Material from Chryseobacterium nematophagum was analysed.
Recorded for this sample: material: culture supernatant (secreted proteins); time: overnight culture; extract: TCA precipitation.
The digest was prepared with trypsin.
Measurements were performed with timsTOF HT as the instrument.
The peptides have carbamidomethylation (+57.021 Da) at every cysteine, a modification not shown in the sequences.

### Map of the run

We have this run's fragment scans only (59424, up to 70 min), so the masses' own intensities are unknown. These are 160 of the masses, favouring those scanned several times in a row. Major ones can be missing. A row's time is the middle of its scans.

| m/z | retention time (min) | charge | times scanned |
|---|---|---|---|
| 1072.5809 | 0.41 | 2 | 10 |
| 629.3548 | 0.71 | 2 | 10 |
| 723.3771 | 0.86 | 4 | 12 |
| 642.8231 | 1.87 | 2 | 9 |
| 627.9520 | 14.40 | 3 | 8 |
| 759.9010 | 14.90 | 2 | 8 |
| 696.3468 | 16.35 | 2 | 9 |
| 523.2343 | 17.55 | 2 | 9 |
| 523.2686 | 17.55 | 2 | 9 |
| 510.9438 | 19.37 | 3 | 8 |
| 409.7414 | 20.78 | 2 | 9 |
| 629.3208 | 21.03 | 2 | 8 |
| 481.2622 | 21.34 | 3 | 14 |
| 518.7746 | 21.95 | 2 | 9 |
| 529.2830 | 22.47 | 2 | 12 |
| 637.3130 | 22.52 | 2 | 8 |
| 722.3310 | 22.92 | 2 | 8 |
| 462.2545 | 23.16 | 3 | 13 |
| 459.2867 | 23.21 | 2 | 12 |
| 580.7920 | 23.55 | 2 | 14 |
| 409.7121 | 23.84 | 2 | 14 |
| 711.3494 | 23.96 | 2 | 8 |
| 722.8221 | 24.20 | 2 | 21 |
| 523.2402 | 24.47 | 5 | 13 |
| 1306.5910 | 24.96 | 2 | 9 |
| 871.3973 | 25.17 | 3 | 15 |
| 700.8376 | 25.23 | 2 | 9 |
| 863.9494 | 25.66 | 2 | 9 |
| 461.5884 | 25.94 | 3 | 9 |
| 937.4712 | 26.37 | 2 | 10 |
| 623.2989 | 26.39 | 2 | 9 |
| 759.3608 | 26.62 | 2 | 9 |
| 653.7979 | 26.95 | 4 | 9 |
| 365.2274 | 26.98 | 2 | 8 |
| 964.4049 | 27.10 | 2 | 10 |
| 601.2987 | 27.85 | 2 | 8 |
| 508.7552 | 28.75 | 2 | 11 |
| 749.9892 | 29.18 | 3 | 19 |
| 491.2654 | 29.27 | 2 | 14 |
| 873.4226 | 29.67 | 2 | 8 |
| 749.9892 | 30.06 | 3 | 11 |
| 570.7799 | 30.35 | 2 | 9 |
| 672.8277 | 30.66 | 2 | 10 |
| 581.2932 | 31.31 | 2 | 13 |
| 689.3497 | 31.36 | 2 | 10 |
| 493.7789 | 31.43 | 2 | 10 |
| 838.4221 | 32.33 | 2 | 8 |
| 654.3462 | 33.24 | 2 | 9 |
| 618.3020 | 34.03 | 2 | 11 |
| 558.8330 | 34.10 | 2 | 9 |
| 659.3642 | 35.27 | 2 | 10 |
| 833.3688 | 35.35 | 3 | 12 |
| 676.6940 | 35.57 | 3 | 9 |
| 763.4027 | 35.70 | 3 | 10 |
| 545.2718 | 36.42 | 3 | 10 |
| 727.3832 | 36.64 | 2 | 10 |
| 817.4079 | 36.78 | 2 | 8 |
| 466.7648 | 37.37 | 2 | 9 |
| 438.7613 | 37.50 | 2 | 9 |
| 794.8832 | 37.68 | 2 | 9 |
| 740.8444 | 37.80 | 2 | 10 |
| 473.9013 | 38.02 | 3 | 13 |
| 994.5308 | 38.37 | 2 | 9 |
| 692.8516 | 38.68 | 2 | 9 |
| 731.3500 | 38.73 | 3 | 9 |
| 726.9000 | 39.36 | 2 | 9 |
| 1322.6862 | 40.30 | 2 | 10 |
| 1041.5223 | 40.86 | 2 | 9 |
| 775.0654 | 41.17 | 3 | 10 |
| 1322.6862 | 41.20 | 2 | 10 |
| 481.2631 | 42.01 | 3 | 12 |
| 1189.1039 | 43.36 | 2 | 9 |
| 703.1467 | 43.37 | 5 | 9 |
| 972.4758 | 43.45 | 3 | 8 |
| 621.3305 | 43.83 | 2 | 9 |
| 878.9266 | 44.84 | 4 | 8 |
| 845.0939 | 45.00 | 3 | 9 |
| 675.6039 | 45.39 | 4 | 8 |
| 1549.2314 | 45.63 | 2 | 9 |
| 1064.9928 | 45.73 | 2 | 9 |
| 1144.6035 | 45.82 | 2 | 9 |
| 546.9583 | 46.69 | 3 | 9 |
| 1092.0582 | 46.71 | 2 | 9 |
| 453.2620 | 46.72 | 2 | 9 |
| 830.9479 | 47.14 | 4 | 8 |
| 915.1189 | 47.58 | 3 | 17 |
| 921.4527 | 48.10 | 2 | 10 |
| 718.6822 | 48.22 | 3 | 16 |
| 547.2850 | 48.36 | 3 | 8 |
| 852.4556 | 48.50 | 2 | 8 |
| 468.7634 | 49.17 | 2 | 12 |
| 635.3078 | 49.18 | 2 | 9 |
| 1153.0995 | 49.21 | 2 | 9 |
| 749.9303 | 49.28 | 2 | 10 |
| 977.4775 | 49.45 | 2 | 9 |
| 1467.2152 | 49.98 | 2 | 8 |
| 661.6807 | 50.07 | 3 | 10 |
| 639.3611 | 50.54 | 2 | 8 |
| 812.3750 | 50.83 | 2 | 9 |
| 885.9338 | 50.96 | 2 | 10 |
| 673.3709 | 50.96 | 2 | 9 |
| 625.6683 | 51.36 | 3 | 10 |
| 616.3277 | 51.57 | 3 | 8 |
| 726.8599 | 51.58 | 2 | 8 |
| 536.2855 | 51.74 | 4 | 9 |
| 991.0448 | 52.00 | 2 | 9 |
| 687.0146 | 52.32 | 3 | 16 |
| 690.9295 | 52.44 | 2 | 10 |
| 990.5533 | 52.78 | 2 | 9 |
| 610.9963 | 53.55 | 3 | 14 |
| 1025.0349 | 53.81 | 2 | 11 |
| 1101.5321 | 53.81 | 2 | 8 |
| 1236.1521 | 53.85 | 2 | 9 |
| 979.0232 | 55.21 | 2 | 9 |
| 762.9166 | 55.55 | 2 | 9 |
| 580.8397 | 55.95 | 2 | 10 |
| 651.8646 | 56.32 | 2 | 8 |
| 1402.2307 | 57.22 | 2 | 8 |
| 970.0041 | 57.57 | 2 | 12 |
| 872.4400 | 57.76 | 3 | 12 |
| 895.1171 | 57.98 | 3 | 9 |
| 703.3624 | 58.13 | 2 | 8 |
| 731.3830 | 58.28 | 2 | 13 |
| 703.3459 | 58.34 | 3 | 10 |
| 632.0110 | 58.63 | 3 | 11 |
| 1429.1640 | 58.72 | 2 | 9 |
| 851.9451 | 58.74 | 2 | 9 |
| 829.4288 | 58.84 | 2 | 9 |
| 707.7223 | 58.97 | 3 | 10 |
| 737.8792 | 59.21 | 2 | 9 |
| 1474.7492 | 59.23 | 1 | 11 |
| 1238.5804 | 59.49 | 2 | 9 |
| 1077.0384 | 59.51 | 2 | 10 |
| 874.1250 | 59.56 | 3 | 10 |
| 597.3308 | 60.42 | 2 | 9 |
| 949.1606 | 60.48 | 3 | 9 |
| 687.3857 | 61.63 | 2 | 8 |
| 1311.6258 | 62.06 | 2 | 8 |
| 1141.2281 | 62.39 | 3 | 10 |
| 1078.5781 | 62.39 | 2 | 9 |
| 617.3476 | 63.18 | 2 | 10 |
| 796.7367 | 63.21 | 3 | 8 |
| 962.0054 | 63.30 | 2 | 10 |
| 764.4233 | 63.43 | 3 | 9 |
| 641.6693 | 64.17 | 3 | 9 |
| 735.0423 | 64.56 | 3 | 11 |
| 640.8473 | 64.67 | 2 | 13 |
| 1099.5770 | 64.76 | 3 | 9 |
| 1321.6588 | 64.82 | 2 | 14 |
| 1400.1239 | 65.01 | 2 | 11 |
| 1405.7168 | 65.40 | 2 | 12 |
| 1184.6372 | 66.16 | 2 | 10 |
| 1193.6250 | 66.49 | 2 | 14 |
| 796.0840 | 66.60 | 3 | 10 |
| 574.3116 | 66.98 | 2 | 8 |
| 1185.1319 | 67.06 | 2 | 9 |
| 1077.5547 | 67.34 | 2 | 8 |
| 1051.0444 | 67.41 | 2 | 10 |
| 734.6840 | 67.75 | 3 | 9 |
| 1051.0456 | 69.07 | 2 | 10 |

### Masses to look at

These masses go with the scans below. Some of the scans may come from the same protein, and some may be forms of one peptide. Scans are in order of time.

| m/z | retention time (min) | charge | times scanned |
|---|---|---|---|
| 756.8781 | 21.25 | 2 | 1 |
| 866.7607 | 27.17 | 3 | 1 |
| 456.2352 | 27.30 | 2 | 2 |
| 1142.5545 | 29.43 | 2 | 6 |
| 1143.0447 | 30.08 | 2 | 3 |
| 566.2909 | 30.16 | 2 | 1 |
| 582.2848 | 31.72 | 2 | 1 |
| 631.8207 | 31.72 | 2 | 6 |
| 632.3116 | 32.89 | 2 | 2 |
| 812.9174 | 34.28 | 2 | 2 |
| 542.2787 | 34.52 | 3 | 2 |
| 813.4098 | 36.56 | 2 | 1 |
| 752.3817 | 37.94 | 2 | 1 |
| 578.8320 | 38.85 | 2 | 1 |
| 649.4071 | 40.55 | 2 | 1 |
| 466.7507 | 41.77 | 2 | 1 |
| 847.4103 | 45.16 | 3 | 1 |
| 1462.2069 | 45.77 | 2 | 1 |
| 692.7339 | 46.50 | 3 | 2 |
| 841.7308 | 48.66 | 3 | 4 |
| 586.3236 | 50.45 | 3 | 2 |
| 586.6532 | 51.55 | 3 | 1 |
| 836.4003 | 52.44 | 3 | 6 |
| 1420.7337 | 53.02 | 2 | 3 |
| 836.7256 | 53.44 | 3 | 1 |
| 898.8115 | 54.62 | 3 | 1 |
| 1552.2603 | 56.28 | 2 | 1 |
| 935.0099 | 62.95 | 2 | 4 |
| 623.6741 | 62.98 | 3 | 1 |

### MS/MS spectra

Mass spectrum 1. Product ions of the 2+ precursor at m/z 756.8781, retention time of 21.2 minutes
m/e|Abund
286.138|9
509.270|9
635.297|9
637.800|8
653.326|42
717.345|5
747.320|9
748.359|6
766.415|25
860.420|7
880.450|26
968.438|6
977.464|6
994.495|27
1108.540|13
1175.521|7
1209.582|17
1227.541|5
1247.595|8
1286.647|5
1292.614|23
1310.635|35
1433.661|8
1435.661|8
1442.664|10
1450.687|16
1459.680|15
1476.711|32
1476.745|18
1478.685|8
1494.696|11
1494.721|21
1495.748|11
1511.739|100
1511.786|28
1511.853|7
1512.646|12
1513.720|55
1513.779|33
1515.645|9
Ranked matches:
1. TTTTNNNLGSYQAK, probability 90%
Protein: SusC/RagA family TonB-linked outer membrane protein (D1632_16910, A0A3M7L7P7)
Annotated peaks:
y6 653.326
y12 1310.635
y9 994.495
y8 880.450
y7 766.415
y12-H2O 1292.614
y11 1209.582
y10 1108.540
b7 747.320
y4 509.270
b3-H2O 286.138
b8 860.420
precursor-NH3^2+ 748.359
y9-NH3 977.464

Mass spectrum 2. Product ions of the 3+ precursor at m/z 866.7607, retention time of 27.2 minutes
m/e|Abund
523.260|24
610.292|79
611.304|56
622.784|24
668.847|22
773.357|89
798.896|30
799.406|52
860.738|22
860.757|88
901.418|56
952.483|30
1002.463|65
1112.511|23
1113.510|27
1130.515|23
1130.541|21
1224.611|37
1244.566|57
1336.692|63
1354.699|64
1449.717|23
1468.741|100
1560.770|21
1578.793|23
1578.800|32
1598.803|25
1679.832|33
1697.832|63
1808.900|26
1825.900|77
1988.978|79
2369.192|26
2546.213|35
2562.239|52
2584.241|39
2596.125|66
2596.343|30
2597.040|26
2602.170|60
Ranked matches:
1. EGKGHITTQSTTLNQTQYSFNSR, probability 90%
Protein: OsmC family peroxiredoxin (D1632_03025, A0A3M7LFJ7)
Annotated peaks:
b14 1468.741
y6 773.357
precursor-H2O^3+ 860.757
y5 610.292
b18 1988.978
b17 1825.900
y8 1002.463
b13 1354.699
b13-H2O 1336.692
b16 1697.832
y10 1244.566
y7 901.418
b16-H2O 1679.832
b15^2+ 798.896
b9 952.483
y9-NH3 1113.510
y10^2+ 622.784
y4 523.260
b15-H2O 1578.793
y9-H2O 1112.511
y9 1130.515
b13-H2O^2+ 668.847

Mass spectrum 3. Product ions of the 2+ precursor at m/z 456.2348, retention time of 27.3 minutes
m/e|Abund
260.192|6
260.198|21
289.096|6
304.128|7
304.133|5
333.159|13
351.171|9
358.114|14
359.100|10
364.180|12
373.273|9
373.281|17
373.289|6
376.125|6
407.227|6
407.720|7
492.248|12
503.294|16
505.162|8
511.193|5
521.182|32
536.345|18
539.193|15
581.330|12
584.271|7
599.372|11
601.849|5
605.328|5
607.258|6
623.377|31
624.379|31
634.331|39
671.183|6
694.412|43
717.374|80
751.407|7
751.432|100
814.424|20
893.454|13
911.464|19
Ranked matches:
1. NNM(+15.99)YILK, probability 95%
Protein: a variant or close relative of Polyisoprenoid-binding protein (D1632_16935, A0A3M7L5X8)
Annotated peaks:
b4-H2O 521.182
y2 260.198
precursor 911.464
y4 536.345
y3 373.281
b4 539.193
b3-H2O 358.114
b3-NH3 359.100
b3 376.125
a4 511.193

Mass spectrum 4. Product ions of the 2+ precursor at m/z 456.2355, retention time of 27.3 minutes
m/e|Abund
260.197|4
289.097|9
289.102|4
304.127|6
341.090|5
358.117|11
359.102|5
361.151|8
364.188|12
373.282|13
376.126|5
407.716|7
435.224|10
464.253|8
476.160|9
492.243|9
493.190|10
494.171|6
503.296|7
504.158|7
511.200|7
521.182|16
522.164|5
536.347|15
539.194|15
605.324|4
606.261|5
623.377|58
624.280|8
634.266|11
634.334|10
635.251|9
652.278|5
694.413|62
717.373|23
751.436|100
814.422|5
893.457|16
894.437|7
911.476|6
Same precursor as scan 3 and at about the same time. Shared peaks include scan 3's b3, b4, y2, y3 and y4.
Ranked matches:
1. NNM(+15.99)YILK, probability 95%
Protein: a variant or close relative of Polyisoprenoid-binding protein (D1632_16935, A0A3M7L5X8)
Annotated peaks:
b4-H2O 521.182
b4 539.194
y4 536.347
y3 373.282
b5-H2O 634.266
b3-H2O 358.117
b5-NH3 635.251
a5 624.280
a4 511.200
b3-NH3 359.102
b4-NH3 522.164
b3 376.126
b5 652.278
y2 260.197

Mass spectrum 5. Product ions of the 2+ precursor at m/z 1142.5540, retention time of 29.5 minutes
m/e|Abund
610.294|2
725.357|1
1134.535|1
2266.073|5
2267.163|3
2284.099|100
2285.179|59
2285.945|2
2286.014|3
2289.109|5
Ranked matches:
1. GHITTQSTTLNQTQYSFNSR, probability 60%
Protein: OsmC family peroxiredoxin (D1632_03025, A0A3M7LFJ7), if the peptide is right
Annotated peaks:
precursor 2284.099
y5 610.294
b7 725.357

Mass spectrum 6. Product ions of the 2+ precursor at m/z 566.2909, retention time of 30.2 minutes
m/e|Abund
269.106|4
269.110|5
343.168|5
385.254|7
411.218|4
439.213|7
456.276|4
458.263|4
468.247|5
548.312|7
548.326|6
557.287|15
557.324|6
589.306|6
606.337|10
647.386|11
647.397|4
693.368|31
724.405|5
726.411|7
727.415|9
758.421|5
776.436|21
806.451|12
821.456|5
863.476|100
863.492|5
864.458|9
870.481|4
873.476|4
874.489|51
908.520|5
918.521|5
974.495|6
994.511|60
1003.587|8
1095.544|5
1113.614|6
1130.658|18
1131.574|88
Ranked matches:
1. HMGISFVQGR, probability 99%
Protein: Polyisoprenoid-binding protein (D1632_16935, A0A3M7L5X8)
Annotated peaks:
y8 863.476
precursor 1131.574
y9 994.511
y6 693.368
precursor-H2O^2+ 557.287
y7 806.451
y5 606.337
b4 439.213
y5-NH3 589.306
y3-NH3 343.168
b2 269.106
a4 411.218

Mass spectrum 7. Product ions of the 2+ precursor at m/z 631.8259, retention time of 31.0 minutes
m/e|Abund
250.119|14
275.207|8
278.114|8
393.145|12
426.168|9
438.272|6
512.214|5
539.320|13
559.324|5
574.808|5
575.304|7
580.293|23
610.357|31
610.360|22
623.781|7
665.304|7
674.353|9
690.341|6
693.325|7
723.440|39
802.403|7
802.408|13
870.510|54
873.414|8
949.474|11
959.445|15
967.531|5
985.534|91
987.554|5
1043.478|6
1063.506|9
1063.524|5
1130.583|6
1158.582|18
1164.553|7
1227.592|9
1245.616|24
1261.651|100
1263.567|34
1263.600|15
Ranked matches:
1. NYDFIATYKK, probability 99%
Protein: SusC/RagA family TonB-linked outer membrane protein (D1632_16910, A0A3M7L7P7)
Annotated peaks:
y8 985.534
y7 870.510
y6 723.440
y5 610.357
a2 250.119
y4 539.320
b3 393.145
internal-YDF 426.168
y2 275.207
b2 278.114
y9^2+ isotope 575.304
y9-H2O 1130.583
y3 438.272
y9^2+ 574.808
y8-H2O 967.531

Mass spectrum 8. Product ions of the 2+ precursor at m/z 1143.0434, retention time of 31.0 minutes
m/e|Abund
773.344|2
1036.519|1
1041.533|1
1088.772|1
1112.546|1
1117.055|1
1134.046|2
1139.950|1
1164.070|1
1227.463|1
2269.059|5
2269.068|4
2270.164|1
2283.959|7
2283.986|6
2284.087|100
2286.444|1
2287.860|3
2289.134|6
Ranked matches:
1. GHITTQ(+0.98)STTLNQTQYSFNSR, probability 40%
Protein: OsmC family peroxiredoxin (D1632_03025, A0A3M7LFJ7), if the peptide is right
Annotated peaks:
precursor-H2O^2+ 1134.046
y6 773.344
b10 1041.533

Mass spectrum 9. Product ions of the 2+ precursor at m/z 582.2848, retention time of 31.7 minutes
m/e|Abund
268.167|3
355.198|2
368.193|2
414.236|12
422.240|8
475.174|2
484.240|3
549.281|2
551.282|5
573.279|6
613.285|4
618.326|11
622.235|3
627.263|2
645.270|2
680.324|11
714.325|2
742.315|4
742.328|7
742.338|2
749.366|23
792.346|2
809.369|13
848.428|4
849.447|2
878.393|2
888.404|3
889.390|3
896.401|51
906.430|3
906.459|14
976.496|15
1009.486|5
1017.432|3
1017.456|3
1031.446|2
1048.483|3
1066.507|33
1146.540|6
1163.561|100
Ranked matches:
1. PGISEEEFQK, probability 99%
Protein: OsmC family peroxiredoxin (D1632_03025, A0A3M7LFJ7)
Annotated peaks:
precursor 1163.561
y7 896.401
y9 1066.507
y6 809.369
y5 680.324
y3 422.240
b7 742.328
precursor-H2O^2+ 573.279
y8 1009.486
y4 551.282
b6 613.285
b8 889.390
b9 1017.456
b5 484.240
b3 268.167
y6-NH3 792.346
b4 355.198
y7-H2O 878.393

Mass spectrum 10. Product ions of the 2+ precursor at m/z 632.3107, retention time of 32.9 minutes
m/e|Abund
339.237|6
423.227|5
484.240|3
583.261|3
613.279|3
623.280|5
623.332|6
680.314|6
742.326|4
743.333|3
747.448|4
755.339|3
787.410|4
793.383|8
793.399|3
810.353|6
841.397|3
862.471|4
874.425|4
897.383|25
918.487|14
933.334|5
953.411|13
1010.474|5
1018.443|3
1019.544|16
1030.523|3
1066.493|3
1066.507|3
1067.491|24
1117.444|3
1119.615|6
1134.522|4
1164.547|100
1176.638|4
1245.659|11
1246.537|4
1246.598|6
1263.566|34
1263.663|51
Ranked matches:
1. VPGISEEEFQ(+0.98)K, probability 95%
Protein: OsmC family peroxiredoxin (D1632_03025, A0A3M7LFJ7)
Annotated peaks:
y10 1164.547
y7 897.383
y9 1067.491
y6 810.353
y8 1010.474
y3 423.227
b8 841.397
internal-PGISE 484.240

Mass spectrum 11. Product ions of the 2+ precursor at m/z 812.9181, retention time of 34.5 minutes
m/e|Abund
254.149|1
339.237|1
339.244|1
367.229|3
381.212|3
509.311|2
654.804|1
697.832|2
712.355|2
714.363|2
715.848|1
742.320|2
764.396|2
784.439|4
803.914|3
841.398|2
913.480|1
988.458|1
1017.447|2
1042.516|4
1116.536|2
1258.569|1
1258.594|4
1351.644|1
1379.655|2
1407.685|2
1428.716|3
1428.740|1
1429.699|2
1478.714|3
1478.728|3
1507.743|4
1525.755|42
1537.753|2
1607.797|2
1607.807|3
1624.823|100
Relative to scan 10, the neutral mass is about 361.21 Da heavier. The peaks in common include scan 10's b8. Moved by the same mass: scan 10's y3 to 784.439 (y6 here), y7 to 1258.594 (y10 here), y9 to 1428.716 (y12 here), y10 to 1525.755 (y13 here).
Ranked matches:
1. VPGISEEEFQKYAK, probability 99%
Protein: OsmC family peroxiredoxin (D1632_03025, A0A3M7LFJ7)
Annotated peaks:
precursor 1624.823
y13 1525.755
y13-H2O 1507.743
y8 1042.516
y10 1258.594
y6 784.439
y12 1428.716
y3 381.212
precursor-H2O^2+ 803.914
b13 1478.714
b4 367.229
b8 841.398
b7 712.355
b12 1407.685
b10 1116.536
y4 509.311
y7 913.480
b3 254.149
b9 988.458
a4 339.237

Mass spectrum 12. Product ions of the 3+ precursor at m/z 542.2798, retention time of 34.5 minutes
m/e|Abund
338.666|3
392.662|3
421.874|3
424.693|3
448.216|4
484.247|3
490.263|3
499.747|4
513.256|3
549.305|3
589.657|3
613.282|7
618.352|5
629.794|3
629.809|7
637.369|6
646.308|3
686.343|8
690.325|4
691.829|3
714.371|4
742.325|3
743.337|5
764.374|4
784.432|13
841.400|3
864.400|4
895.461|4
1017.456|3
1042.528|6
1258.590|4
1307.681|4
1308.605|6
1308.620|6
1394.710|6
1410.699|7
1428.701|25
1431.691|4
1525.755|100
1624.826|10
The same neutral mass as scan 11, at another charge and at about the same time. Shared peaks include scan 11's b8, y6, y8, y10, y12 and y13.
Ranked matches:
1. VPGISEEEFQKYAK, probability 99%
Protein: OsmC family peroxiredoxin (D1632_03025, A0A3M7LFJ7)
Annotated peaks:
y13 1525.755
y12 1428.701
y6 784.432
precursor 1624.826
y11^2+ 686.343
internal-PGISEE 613.282
y12-H2O 1410.699
y5 637.369
y8 1042.528
y10 1258.590
y7-H2O 895.461
y8-NH3^2+ 513.256
b8 841.400
y10^2+ 629.794

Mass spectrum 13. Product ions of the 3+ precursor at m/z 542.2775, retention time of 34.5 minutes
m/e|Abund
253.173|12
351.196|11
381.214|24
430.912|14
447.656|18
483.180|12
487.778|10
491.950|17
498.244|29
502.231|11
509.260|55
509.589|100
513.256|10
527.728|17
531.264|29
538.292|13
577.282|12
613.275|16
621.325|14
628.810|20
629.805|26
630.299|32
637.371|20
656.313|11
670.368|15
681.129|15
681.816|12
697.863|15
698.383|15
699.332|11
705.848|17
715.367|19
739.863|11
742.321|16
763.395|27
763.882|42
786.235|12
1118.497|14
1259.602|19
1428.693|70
The same precursor as scan 12 and at about the same time. The peaks in common include scan 12's y5, y10^2+ and y12.
Ranked matches:
1. VPGISEEEFQKYAK, probability 90%
Protein: OsmC family peroxiredoxin (D1632_03025, A0A3M7LFJ7)
Annotated peaks:
y13^3+ isotope 509.589
y12 1428.693
y13^3+ 509.260
y13^2+ 763.395
y10^2+ 629.805
y3 381.214
y5 637.371
y12-H2O^2+ 705.848
y9-H2O^2+ 577.282
b13^2+ 739.863
y8-NH3^2+ 513.256

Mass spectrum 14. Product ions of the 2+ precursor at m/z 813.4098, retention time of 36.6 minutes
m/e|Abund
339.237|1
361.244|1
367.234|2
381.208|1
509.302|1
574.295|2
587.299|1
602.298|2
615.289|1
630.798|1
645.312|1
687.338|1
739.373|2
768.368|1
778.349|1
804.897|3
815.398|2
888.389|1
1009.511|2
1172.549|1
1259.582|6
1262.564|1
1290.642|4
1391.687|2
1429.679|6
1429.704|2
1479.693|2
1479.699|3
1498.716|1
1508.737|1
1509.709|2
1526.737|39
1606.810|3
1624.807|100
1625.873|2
Compared with scan 11, the neutral mass is about 0.98 Da heavier. Shared peaks include that scan's b4, y3 and y4. Shifted by that mass: that scan's b13 to 1479.699, y10 to 1259.582, y12 to 1429.679, y13 to 1526.737.
Ranked matches:
1. VPGISEEEFQ(+0.98)KYAK, probability 90%
Protein: OsmC family peroxiredoxin (D1632_03025, A0A3M7LFJ7)
Annotated peaks:
y13 1526.737
y12 1429.679
y10 1259.582
b13 1479.699
precursor-NH3^2+ 804.897
b4 367.234
y13-NH3 1509.709
a4 339.237
y13-H2O 1508.737
y9 1172.549
y4 509.302
y3 381.208

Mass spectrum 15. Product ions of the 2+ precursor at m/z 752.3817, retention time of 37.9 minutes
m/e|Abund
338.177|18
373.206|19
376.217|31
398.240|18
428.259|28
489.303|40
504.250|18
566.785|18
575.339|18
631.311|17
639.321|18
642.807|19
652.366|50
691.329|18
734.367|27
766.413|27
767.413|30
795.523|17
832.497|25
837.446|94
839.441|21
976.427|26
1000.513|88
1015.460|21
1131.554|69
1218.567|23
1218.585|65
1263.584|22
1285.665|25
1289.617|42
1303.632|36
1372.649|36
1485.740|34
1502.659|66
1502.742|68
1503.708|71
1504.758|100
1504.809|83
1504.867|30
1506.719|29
Ranked matches:
1. LTASMYANYITQK, probability 99%
Protein: SusC/RagA family TonB-linked outer membrane protein (D1632_16910, A0A3M7L7P7)
Annotated peaks:
y7 837.446
y8 1000.513
y9 1131.554
y10 1218.585
y5 652.366
y11 1289.617
y4 489.303
y12-H2O 1372.649
y3 376.217
y6 766.413
b9 1015.460
b4 373.206
b5 504.250

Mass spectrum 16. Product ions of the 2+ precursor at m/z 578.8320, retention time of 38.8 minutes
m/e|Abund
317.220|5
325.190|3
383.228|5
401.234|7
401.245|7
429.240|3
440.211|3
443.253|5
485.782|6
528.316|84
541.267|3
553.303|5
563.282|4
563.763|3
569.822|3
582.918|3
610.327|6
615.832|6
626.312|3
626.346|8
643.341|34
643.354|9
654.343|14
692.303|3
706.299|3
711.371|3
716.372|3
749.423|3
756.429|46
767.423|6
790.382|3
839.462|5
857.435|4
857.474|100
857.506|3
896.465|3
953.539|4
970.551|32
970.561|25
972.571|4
Ranked matches:
1. SVITLDPNIGK, probability 99%
Protein: OsmC family peroxiredoxin (D1632_03025, A0A3M7LFJ7)
Annotated peaks:
y8 857.474
y5 528.316
y7 756.429
y6 643.341
y9 970.561
b4 401.234
y9^2+ 485.782
b4-H2O 383.228
internal-ITLD 443.253
y8-H2O 839.462
y3 317.220
b9 953.539
y6-NH3 626.312
y8^2+ 429.240
precursor-H2O^2+ 569.822
internal-PNI 325.190

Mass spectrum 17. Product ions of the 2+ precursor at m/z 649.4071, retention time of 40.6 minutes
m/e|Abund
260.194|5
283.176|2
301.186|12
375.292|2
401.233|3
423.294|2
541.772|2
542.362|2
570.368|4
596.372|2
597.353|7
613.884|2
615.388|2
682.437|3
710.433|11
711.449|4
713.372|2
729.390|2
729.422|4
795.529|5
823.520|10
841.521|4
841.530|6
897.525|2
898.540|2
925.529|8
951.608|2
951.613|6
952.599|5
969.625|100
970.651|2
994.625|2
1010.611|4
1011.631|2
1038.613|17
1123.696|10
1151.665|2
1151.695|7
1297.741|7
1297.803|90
Ranked matches:
1. ASGIPFRPVLIK, probability 99%
Protein: Amidophosphoribosyltransferase (purF, A0A3M7LF32)
Annotated peaks:
y8 969.625
precursor 1297.803
b10 1038.613
internal-PFRPVL 710.433
a11 1123.696
b9 925.529
internal-PFRPV 597.353
b11 1151.695
y2 260.194
y8-NH3 952.599
a10 1010.611
y10^2+ 570.368
a9 897.525
y11^2+ 613.884
internal-PVLI 423.294

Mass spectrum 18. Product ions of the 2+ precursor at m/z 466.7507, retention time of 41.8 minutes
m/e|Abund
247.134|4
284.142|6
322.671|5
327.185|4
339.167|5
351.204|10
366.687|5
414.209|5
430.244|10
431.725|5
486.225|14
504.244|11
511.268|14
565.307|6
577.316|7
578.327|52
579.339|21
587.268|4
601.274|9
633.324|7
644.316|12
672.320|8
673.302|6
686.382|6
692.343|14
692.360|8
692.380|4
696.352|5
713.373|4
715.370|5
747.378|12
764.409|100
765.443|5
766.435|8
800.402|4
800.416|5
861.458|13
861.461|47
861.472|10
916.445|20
Ranked matches:
1. APWLNFGK, probability 95%
Protein: SusC/RagA family TonB-linked outer membrane protein (D1632_16910, A0A3M7L7P7)
Annotated peaks:
y6 764.409
y5 578.327
y7 861.461
internal-PWLN 511.268
y6-NH3 747.378
y3 351.204
a3 327.185

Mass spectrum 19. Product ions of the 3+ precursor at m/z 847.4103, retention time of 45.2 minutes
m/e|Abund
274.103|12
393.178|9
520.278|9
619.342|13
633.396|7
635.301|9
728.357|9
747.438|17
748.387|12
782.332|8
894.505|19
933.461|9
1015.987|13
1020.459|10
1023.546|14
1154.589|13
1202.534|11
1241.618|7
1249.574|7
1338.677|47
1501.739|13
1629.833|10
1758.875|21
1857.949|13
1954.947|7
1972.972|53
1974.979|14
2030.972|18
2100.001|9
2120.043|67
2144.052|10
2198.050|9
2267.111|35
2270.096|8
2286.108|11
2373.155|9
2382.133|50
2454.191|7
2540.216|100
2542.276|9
Ranked matches:
1. SADFFDVEKYPSMEFNSASIKK, probability 99%
Protein: Polyisoprenoid-binding protein (D1632_16935, A0A3M7L5X8)
Annotated peaks:
precursor 2540.216
y18 2120.043
y17 1972.972
y20 2382.133
y12 1338.677
y19 2267.111
y15 1758.875
y8 894.505
y7 747.438
y9 1023.546
y13 1501.739
y10 1154.589
y16 1857.949
b3 274.103
b10 1202.534
y14 1629.833
internal-VEKY 520.278
b7 782.332
y17-H2O 1954.947
y6 633.396
y11 1241.618

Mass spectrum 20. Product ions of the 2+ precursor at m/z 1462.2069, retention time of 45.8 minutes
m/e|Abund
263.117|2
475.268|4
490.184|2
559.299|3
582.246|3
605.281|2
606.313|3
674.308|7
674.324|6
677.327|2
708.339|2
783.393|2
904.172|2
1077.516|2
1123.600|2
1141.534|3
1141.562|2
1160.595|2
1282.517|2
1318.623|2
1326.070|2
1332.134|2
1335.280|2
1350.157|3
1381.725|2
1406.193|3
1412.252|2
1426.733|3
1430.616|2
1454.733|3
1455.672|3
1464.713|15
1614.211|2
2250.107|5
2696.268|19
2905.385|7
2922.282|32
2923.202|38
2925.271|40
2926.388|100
Ranked matches:
1. NLPYADPEAGLSSGNLQGYQSGVMPTTR, probability 60%
Protein: SusC/RagA family TonB-linked outer membrane protein (D1632_16910, A0A3M7L7P7), if the peptide is right
Annotated peaks:
y26 2696.268
b6 674.308
y22 2250.107
b11 1141.562

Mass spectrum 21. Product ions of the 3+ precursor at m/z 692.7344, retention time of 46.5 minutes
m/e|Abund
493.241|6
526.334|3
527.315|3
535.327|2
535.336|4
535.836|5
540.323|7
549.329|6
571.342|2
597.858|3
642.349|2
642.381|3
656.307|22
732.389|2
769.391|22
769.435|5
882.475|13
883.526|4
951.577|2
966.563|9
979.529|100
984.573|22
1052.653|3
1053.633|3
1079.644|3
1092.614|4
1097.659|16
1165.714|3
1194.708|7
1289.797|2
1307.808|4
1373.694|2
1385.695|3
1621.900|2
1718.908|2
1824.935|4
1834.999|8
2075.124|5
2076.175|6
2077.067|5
Ranked matches:
1. IKDVAKDITIPLIYGGMTK, probability 99%
Protein: Polyisoprenoid-binding protein (D1632_16935, A0A3M7L5X8)
Annotated peaks:
y9 979.529
y6 656.307
y7 769.391
b9 984.573
b10 1097.659
y8 882.475
b9-H2O 966.563
y17 1834.999
b11 1194.708
b10-H2O^2+ 540.323
b10^2+ 549.329
y5 493.241
precursor 2076.175
y10 1092.614
b8 883.526
b11^2+ 597.858
b5 527.315
b10-H2O 1079.644

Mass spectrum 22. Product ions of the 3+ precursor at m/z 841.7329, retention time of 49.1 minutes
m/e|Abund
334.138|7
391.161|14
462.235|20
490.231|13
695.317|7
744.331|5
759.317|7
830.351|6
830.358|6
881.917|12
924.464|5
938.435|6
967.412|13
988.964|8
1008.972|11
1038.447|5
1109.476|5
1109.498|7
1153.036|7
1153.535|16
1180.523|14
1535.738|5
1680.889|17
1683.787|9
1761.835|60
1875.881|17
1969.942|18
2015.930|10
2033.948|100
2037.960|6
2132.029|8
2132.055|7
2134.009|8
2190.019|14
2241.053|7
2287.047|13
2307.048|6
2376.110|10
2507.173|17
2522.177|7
Ranked matches:
1. FADGVGTNPEELLAAAHAGCFTM(+15.99)K, probability 99%
Protein: OsmC family peroxiredoxin (D1632_03025, A0A3M7LFJ7)
Annotated peaks:
y19 2033.948
y16 1761.835
a5 462.235
y19-CH4SO 1969.942
y17 1875.881
y22^2+ isotope 1153.535
y11 1180.523
b4 391.161
y21 2190.019
b5 490.231
y8 967.412
y22-H2O 2287.047
y19-NH3^2+ 1008.972
y19-H2O 2015.930
y23 2376.110
y18^2+ 988.964
y6-CH4SO 695.317
y10 1109.498
y6 759.317
y22^2+ 1153.036
b3 334.138
y22-CH4SO 2241.053
y17^2+ 938.435
y7 830.351
y14 1535.738
y9 1038.447
b8-H2O 744.331

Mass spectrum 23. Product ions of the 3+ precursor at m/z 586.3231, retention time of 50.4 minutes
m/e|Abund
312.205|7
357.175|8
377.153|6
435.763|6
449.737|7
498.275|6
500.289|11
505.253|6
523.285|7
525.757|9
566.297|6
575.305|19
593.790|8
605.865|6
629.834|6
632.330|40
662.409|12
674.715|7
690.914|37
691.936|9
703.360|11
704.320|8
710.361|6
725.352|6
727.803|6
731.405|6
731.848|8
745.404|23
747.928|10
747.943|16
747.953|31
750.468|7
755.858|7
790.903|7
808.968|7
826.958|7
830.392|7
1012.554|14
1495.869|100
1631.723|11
Ranked matches:
1. DFNGIRPLVLGAIDEK, probability 99%
Protein: Amidophosphoribosyltransferase (purF, A0A3M7LF32)
Annotated peaks:
y6 632.330
y13^2+ 690.914
y7 745.404
y5 575.305
y14^2+ 747.943
b9 1012.554
y12^2+ 662.409
b6 703.360
b9-NH3^2+ 498.275
y11^2+ 605.865
b3 377.153

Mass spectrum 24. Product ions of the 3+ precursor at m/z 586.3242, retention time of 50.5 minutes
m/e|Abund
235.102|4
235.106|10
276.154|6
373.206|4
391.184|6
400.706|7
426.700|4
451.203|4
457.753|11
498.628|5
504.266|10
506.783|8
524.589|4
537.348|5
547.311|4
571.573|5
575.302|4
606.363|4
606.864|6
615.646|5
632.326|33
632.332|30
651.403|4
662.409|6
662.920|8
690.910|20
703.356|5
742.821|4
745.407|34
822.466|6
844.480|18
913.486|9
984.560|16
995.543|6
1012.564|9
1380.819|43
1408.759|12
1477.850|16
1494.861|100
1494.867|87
The same precursor as scan 23 and at about the same time. Recurring here: that scan's b6, b9, y5, y6, y7, y12^2+ and y13^2+.
Ranked matches:
1. DFNGIRPLVLGAIDEK, probability 99%
Protein: Amidophosphoribosyltransferase (purF, A0A3M7LF32)
Annotated peaks:
y14 1494.861
y13 1380.819
y7 745.407
y6 632.326
y13^2+ 690.910
y8 844.480
a9 984.560
y14-NH3 1477.850
a2 235.106
y4 504.266
b8 913.486
b9 1012.564
b9^2+ 506.783
b7^2+ 400.706
y3 391.184
b9-NH3 995.543
y12^2+ 662.409
y2 276.154
b6 703.356
y7^2+ 373.206
y5 575.302

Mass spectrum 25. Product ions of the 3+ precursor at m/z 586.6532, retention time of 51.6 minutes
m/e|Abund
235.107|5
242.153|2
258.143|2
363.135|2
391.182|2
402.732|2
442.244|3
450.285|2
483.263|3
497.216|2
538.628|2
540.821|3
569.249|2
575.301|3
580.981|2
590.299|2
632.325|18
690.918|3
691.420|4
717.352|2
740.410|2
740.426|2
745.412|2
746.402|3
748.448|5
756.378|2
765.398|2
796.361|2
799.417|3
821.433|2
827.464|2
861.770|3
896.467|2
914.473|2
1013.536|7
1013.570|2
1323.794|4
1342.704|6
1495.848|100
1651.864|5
Compared with scan 24, the neutral mass is about 0.99 Da heavier. The peaks in common include that scan's y3, y5, y6, y7 and y13^2+. Moved by the same mass: that scan's b8 to 914.473, b9 to 1013.536, y14 to 1495.848.
Ranked matches:
1. DFN(+0.98)GIRPLVLGAIDEK, probability 95%
Protein: Amidophosphoribosyltransferase (purF, A0A3M7LF32)
Annotated peaks:
y14 1495.848
y6 632.325
b9 1013.536
a2 235.107
y12 1323.794
y13^2+ isotope 691.420
y5 575.301
y13^2+ 690.918
internal-N(+0.98)GIR 442.244
b8 914.473
y3 391.182
y7 745.412
b8-H2O 896.467
y8-NH3 827.464
precursor-NH3^3+ 580.981
y2-H2O 258.143

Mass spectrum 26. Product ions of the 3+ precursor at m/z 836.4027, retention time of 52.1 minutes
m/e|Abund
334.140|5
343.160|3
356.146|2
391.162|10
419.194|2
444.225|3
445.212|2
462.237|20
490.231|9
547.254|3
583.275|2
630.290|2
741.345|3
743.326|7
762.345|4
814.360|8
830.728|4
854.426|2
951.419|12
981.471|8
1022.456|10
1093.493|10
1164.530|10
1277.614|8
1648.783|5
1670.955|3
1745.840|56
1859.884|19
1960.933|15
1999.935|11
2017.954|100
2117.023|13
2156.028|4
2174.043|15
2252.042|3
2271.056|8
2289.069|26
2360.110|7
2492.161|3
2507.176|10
Against scan 22, this peptide measures about 15.99 Da lighter. Shared peaks include scan 22's b3, b4 and b5. Shifted by that mass: scan 22's y6 to 743.326, y7 to 814.360, y8 to 951.419, y9 to 1022.456, y10 to 1093.493.
Ranked matches:
1. FADGVGTNPEELLAAAHAGCFTMK, probability 99%
Protein: OsmC family peroxiredoxin (D1632_03025, A0A3M7LFJ7)
Annotated peaks:
y19 2017.954
y16 1745.840
y22 2289.069
a5 462.237
y17 1859.884
y18 1960.933
y21 2174.043
y20 2117.023
y8 951.419
y19-H2O 1999.935
precursor 2507.176
y11 1164.530
y10 1093.493
y9 1022.456
b4 391.162
b5 490.231
y22-H2O 2271.056
y7 814.360
y12 1277.614
y6 743.326
y23 2360.110
b3 334.140
y15 1648.783
y21-H2O 2156.028
b8 762.345
precursor-NH3^3+ 830.728
b6 547.254
internal-ADGV 343.160
b7-H2O 630.290
internal-PEE 356.146

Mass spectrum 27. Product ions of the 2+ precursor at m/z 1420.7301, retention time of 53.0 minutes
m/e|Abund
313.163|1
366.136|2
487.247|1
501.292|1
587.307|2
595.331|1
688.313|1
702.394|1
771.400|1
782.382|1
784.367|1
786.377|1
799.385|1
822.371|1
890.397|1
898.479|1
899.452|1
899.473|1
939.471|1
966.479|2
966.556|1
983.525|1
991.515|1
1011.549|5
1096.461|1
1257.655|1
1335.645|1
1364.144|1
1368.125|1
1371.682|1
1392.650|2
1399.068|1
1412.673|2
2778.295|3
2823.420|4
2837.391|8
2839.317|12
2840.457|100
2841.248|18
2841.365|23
Ranked matches:
1. NTLADGGGIVLPGVIQNPDGSYSINNVR, probability 60%
Protein: SusC/RagA family TonB-linked outer membrane protein (D1632_16910, A0A3M7L7P7), if the peptide is right
Annotated peaks:
precursor 2840.457
b11 1011.549
b10 898.479
y12 1335.645
a9 771.400
y6 702.394
b9-NH3 782.382
y9-H2O 991.515
b9 799.385

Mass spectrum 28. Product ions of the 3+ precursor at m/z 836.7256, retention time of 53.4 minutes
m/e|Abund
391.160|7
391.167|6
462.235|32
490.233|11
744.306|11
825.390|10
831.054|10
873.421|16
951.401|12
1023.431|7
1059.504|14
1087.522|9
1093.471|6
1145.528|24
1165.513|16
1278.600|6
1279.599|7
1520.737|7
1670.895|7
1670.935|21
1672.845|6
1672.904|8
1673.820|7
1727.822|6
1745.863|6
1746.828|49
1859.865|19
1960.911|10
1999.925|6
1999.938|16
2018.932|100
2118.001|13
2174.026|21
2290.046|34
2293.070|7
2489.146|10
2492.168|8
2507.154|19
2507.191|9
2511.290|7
Ranked matches: no peptide assigned

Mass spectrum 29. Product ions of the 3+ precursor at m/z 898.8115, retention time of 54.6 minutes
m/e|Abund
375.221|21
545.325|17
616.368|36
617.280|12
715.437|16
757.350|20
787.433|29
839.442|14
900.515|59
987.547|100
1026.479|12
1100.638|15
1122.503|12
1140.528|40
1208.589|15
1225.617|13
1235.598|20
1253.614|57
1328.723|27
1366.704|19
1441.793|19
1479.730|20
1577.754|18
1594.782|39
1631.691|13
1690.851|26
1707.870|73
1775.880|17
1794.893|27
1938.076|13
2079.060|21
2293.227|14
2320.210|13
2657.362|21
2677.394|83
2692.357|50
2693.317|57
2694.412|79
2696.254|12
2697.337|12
Ranked matches:
1. GDDINKNPTANLLNNLSGQVAGLDIK, probability 90%
Protein: SusC/RagA family TonB-linked outer membrane protein (D1632_16910, A0A3M7L7P7)
Annotated peaks:
y10 987.547
precursor 2694.412
b16 1707.870
y9 900.515
b12 1253.614
b11 1140.528
b15 1594.782
y6 616.368
y13 1328.723
b17 1794.893
b16-NH3 1690.851
b20 2079.060
y3 375.221
b12-H2O 1235.598
b7 757.350
b13 1366.704
y14 1441.793
b15-NH3 1577.754
y5 545.325
y7 715.437
y11 1100.638
a12 1225.617
b23 2320.210
y19 1938.076
b11-H2O 1122.503
b10 1026.479

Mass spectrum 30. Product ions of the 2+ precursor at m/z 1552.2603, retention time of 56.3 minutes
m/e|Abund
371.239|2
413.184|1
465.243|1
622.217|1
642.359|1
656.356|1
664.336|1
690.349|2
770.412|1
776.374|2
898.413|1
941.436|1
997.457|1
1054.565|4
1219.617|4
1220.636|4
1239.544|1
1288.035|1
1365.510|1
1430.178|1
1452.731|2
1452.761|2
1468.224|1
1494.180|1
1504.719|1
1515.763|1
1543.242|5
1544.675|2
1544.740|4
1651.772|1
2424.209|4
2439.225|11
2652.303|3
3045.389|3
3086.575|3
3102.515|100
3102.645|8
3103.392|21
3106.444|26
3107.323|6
Ranked matches:
1. VFSLDQSYGYGTGLYPDSVGLNDLGNPVR, probability 60%
Protein: SusC/RagA family TonB-linked outer membrane protein (D1632_16910, A0A3M7L7P7), if the peptide is right
Annotated peaks:
precursor-H2O^2+ 1543.242
y10 1054.565
y3 371.239
b6 690.349
y14 1452.731
b15 1651.772
y28-NH3^2+ 1494.180
y7 770.412
b9 997.457

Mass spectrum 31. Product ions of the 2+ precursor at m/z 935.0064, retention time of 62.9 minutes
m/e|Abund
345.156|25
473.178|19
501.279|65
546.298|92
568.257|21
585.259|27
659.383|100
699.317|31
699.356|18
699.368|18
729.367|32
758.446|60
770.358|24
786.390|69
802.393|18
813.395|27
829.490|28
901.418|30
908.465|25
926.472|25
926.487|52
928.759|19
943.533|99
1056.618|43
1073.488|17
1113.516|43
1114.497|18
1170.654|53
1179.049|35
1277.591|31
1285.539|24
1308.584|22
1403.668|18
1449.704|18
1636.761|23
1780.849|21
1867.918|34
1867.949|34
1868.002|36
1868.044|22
Ranked matches:
1. DLIEDLNLNAVLGSNIR, probability 90%
Protein: SusC/RagA family TonB-linked outer membrane protein (D1632_16910, A0A3M7L7P7)
Annotated peaks:
y6 659.383
y9 943.533
y5 546.298
y7 758.446
y11 1170.654
b8 926.487
y10 1056.618
y8 829.490
b7 813.395
b8-H2O 908.465
b5-H2O 568.257
b6 699.356

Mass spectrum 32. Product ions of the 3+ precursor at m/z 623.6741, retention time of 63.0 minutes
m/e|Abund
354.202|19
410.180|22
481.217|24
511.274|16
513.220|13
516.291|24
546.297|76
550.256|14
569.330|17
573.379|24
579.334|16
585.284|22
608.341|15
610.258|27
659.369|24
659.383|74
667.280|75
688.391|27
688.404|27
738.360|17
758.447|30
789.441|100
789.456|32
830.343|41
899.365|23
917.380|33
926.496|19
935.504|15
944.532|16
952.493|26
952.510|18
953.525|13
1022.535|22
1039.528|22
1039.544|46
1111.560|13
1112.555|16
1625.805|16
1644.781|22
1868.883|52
Same neutral mass as scan 31, in a different charge state and at about the same time. The peaks in common include scan 31's y5, y6 and y7.
Ranked matches:
1. DLIEDLNLNAVLGSNIR, probability 90%
Protein: SusC/RagA family TonB-linked outer membrane protein (D1632_16910, A0A3M7L7P7)
Annotated peaks:
y5 546.297
y6 659.383
y7 758.447
b10 isotope 1112.555
b10 1111.560

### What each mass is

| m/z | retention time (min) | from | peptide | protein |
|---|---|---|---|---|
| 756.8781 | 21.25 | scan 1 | TTTTNNNLGSYQAK | SusC/RagA family TonB-linked outer membrane protein (A0A3M7L7P7) |
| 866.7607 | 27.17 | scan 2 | EGKGHITTQSTTLNQTQYSFNSR | OsmC family peroxiredoxin (A0A3M7LFJ7) |
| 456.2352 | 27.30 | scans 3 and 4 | NNM(+15.99)YILK | a variant or close relative of Polyisoprenoid-binding protein (A0A3M7L5X8) |
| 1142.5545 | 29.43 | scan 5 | GHITTQSTTLNQTQYSFNSR (uncertain) | OsmC family peroxiredoxin (A0A3M7LFJ7), if the peptide is right |
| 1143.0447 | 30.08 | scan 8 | GHITTQ(+0.98)STTLNQTQYSFNSR (only a guess) | OsmC family peroxiredoxin (A0A3M7LFJ7), if the peptide is right |
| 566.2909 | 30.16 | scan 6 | HMGISFVQGR | Polyisoprenoid-binding protein (A0A3M7L5X8) |
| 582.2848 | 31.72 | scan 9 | PGISEEEFQK | OsmC family peroxiredoxin (A0A3M7LFJ7) |
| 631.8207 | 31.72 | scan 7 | NYDFIATYKK | SusC/RagA family TonB-linked outer membrane protein (A0A3M7L7P7) |
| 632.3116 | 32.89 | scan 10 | VPGISEEEFQ(+0.98)K | OsmC family peroxiredoxin (A0A3M7LFJ7) |
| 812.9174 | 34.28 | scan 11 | VPGISEEEFQKYAK | OsmC family peroxiredoxin (A0A3M7LFJ7) |
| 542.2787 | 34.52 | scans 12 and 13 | VPGISEEEFQKYAK | OsmC family peroxiredoxin (A0A3M7LFJ7) |
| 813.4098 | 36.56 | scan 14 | VPGISEEEFQ(+0.98)KYAK | OsmC family peroxiredoxin (A0A3M7LFJ7) |
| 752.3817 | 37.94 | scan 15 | LTASMYANYITQK | SusC/RagA family TonB-linked outer membrane protein (A0A3M7L7P7) |
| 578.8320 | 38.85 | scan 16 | SVITLDPNIGK | OsmC family peroxiredoxin (A0A3M7LFJ7) |
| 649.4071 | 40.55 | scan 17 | ASGIPFRPVLIK | purF |
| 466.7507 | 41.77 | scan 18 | APWLNFGK | SusC/RagA family TonB-linked outer membrane protein (A0A3M7L7P7) |
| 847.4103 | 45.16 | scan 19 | SADFFDVEKYPSMEFNSASIKK | Polyisoprenoid-binding protein (A0A3M7L5X8) |
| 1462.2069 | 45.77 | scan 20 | NLPYADPEAGLSSGNLQGYQSGVMPTTR (uncertain) | SusC/RagA family TonB-linked outer membrane protein (A0A3M7L7P7), if the peptide is right |
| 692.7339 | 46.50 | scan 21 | IKDVAKDITIPLIYGGMTK | Polyisoprenoid-binding protein (A0A3M7L5X8) |
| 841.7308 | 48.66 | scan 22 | FADGVGTNPEELLAAAHAGCFTM(+15.99)K | OsmC family peroxiredoxin (A0A3M7LFJ7) |
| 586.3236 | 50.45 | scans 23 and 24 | DFNGIRPLVLGAIDEK | purF |
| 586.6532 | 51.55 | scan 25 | DFN(+0.98)GIRPLVLGAIDEK | purF |
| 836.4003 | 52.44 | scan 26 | FADGVGTNPEELLAAAHAGCFTMK | OsmC family peroxiredoxin (A0A3M7LFJ7) |
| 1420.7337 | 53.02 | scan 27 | NTLADGGGIVLPGVIQNPDGSYSINNVR (uncertain) | SusC/RagA family TonB-linked outer membrane protein (A0A3M7L7P7), if the peptide is right |
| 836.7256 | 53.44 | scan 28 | unassigned | - |
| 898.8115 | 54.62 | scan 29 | GDDINKNPTANLLNNLSGQVAGLDIK | SusC/RagA family TonB-linked outer membrane protein (A0A3M7L7P7) |
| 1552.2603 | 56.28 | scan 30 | VFSLDQSYGYGTGLYPDSVGLNDLGNPVR (uncertain) | SusC/RagA family TonB-linked outer membrane protein (A0A3M7L7P7), if the peptide is right |
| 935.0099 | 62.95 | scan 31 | DLIEDLNLNAVLGSNIR | SusC/RagA family TonB-linked outer membrane protein (A0A3M7L7P7) |
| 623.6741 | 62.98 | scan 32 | DLIEDLNLNAVLGSNIR | SusC/RagA family TonB-linked outer membrane protein (A0A3M7L7P7) |

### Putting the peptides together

- Scans 1, 7, 15, 18, 29, 31 and 32: 6 peptides of SusC/RagA family TonB-linked outer membrane protein (D1632_16910, A0A3M7L7P7). These scans cover residues 61-86, 339-351, 499-525, 619-626 and 820-833 of its 1019 residues. Scans 20, 27 and 30 may belong here too.
- Scans 2, 9, 10, 11, 12, 13, 14, 16, 22 and 26: 6 peptides of OsmC family peroxiredoxin (D1632_03025, A0A3M7LFJ7). These scans cover residues 15-61, 80-90 and 102-115 of its 138 residues. Scans 5 and 8 may belong here too.
- Scans 3, 4, 6, 19 and 21: 4 peptides of Polyisoprenoid-binding protein (D1632_16935, A0A3M7L5X8) or of its close relatives.
- Scans 17, 23, 24 and 25: 2 peptides of Amidophosphoribosyltransferase (purF, A0A3M7LF32). These scans cover residues 216-231 and 342-353 of its 499 residues.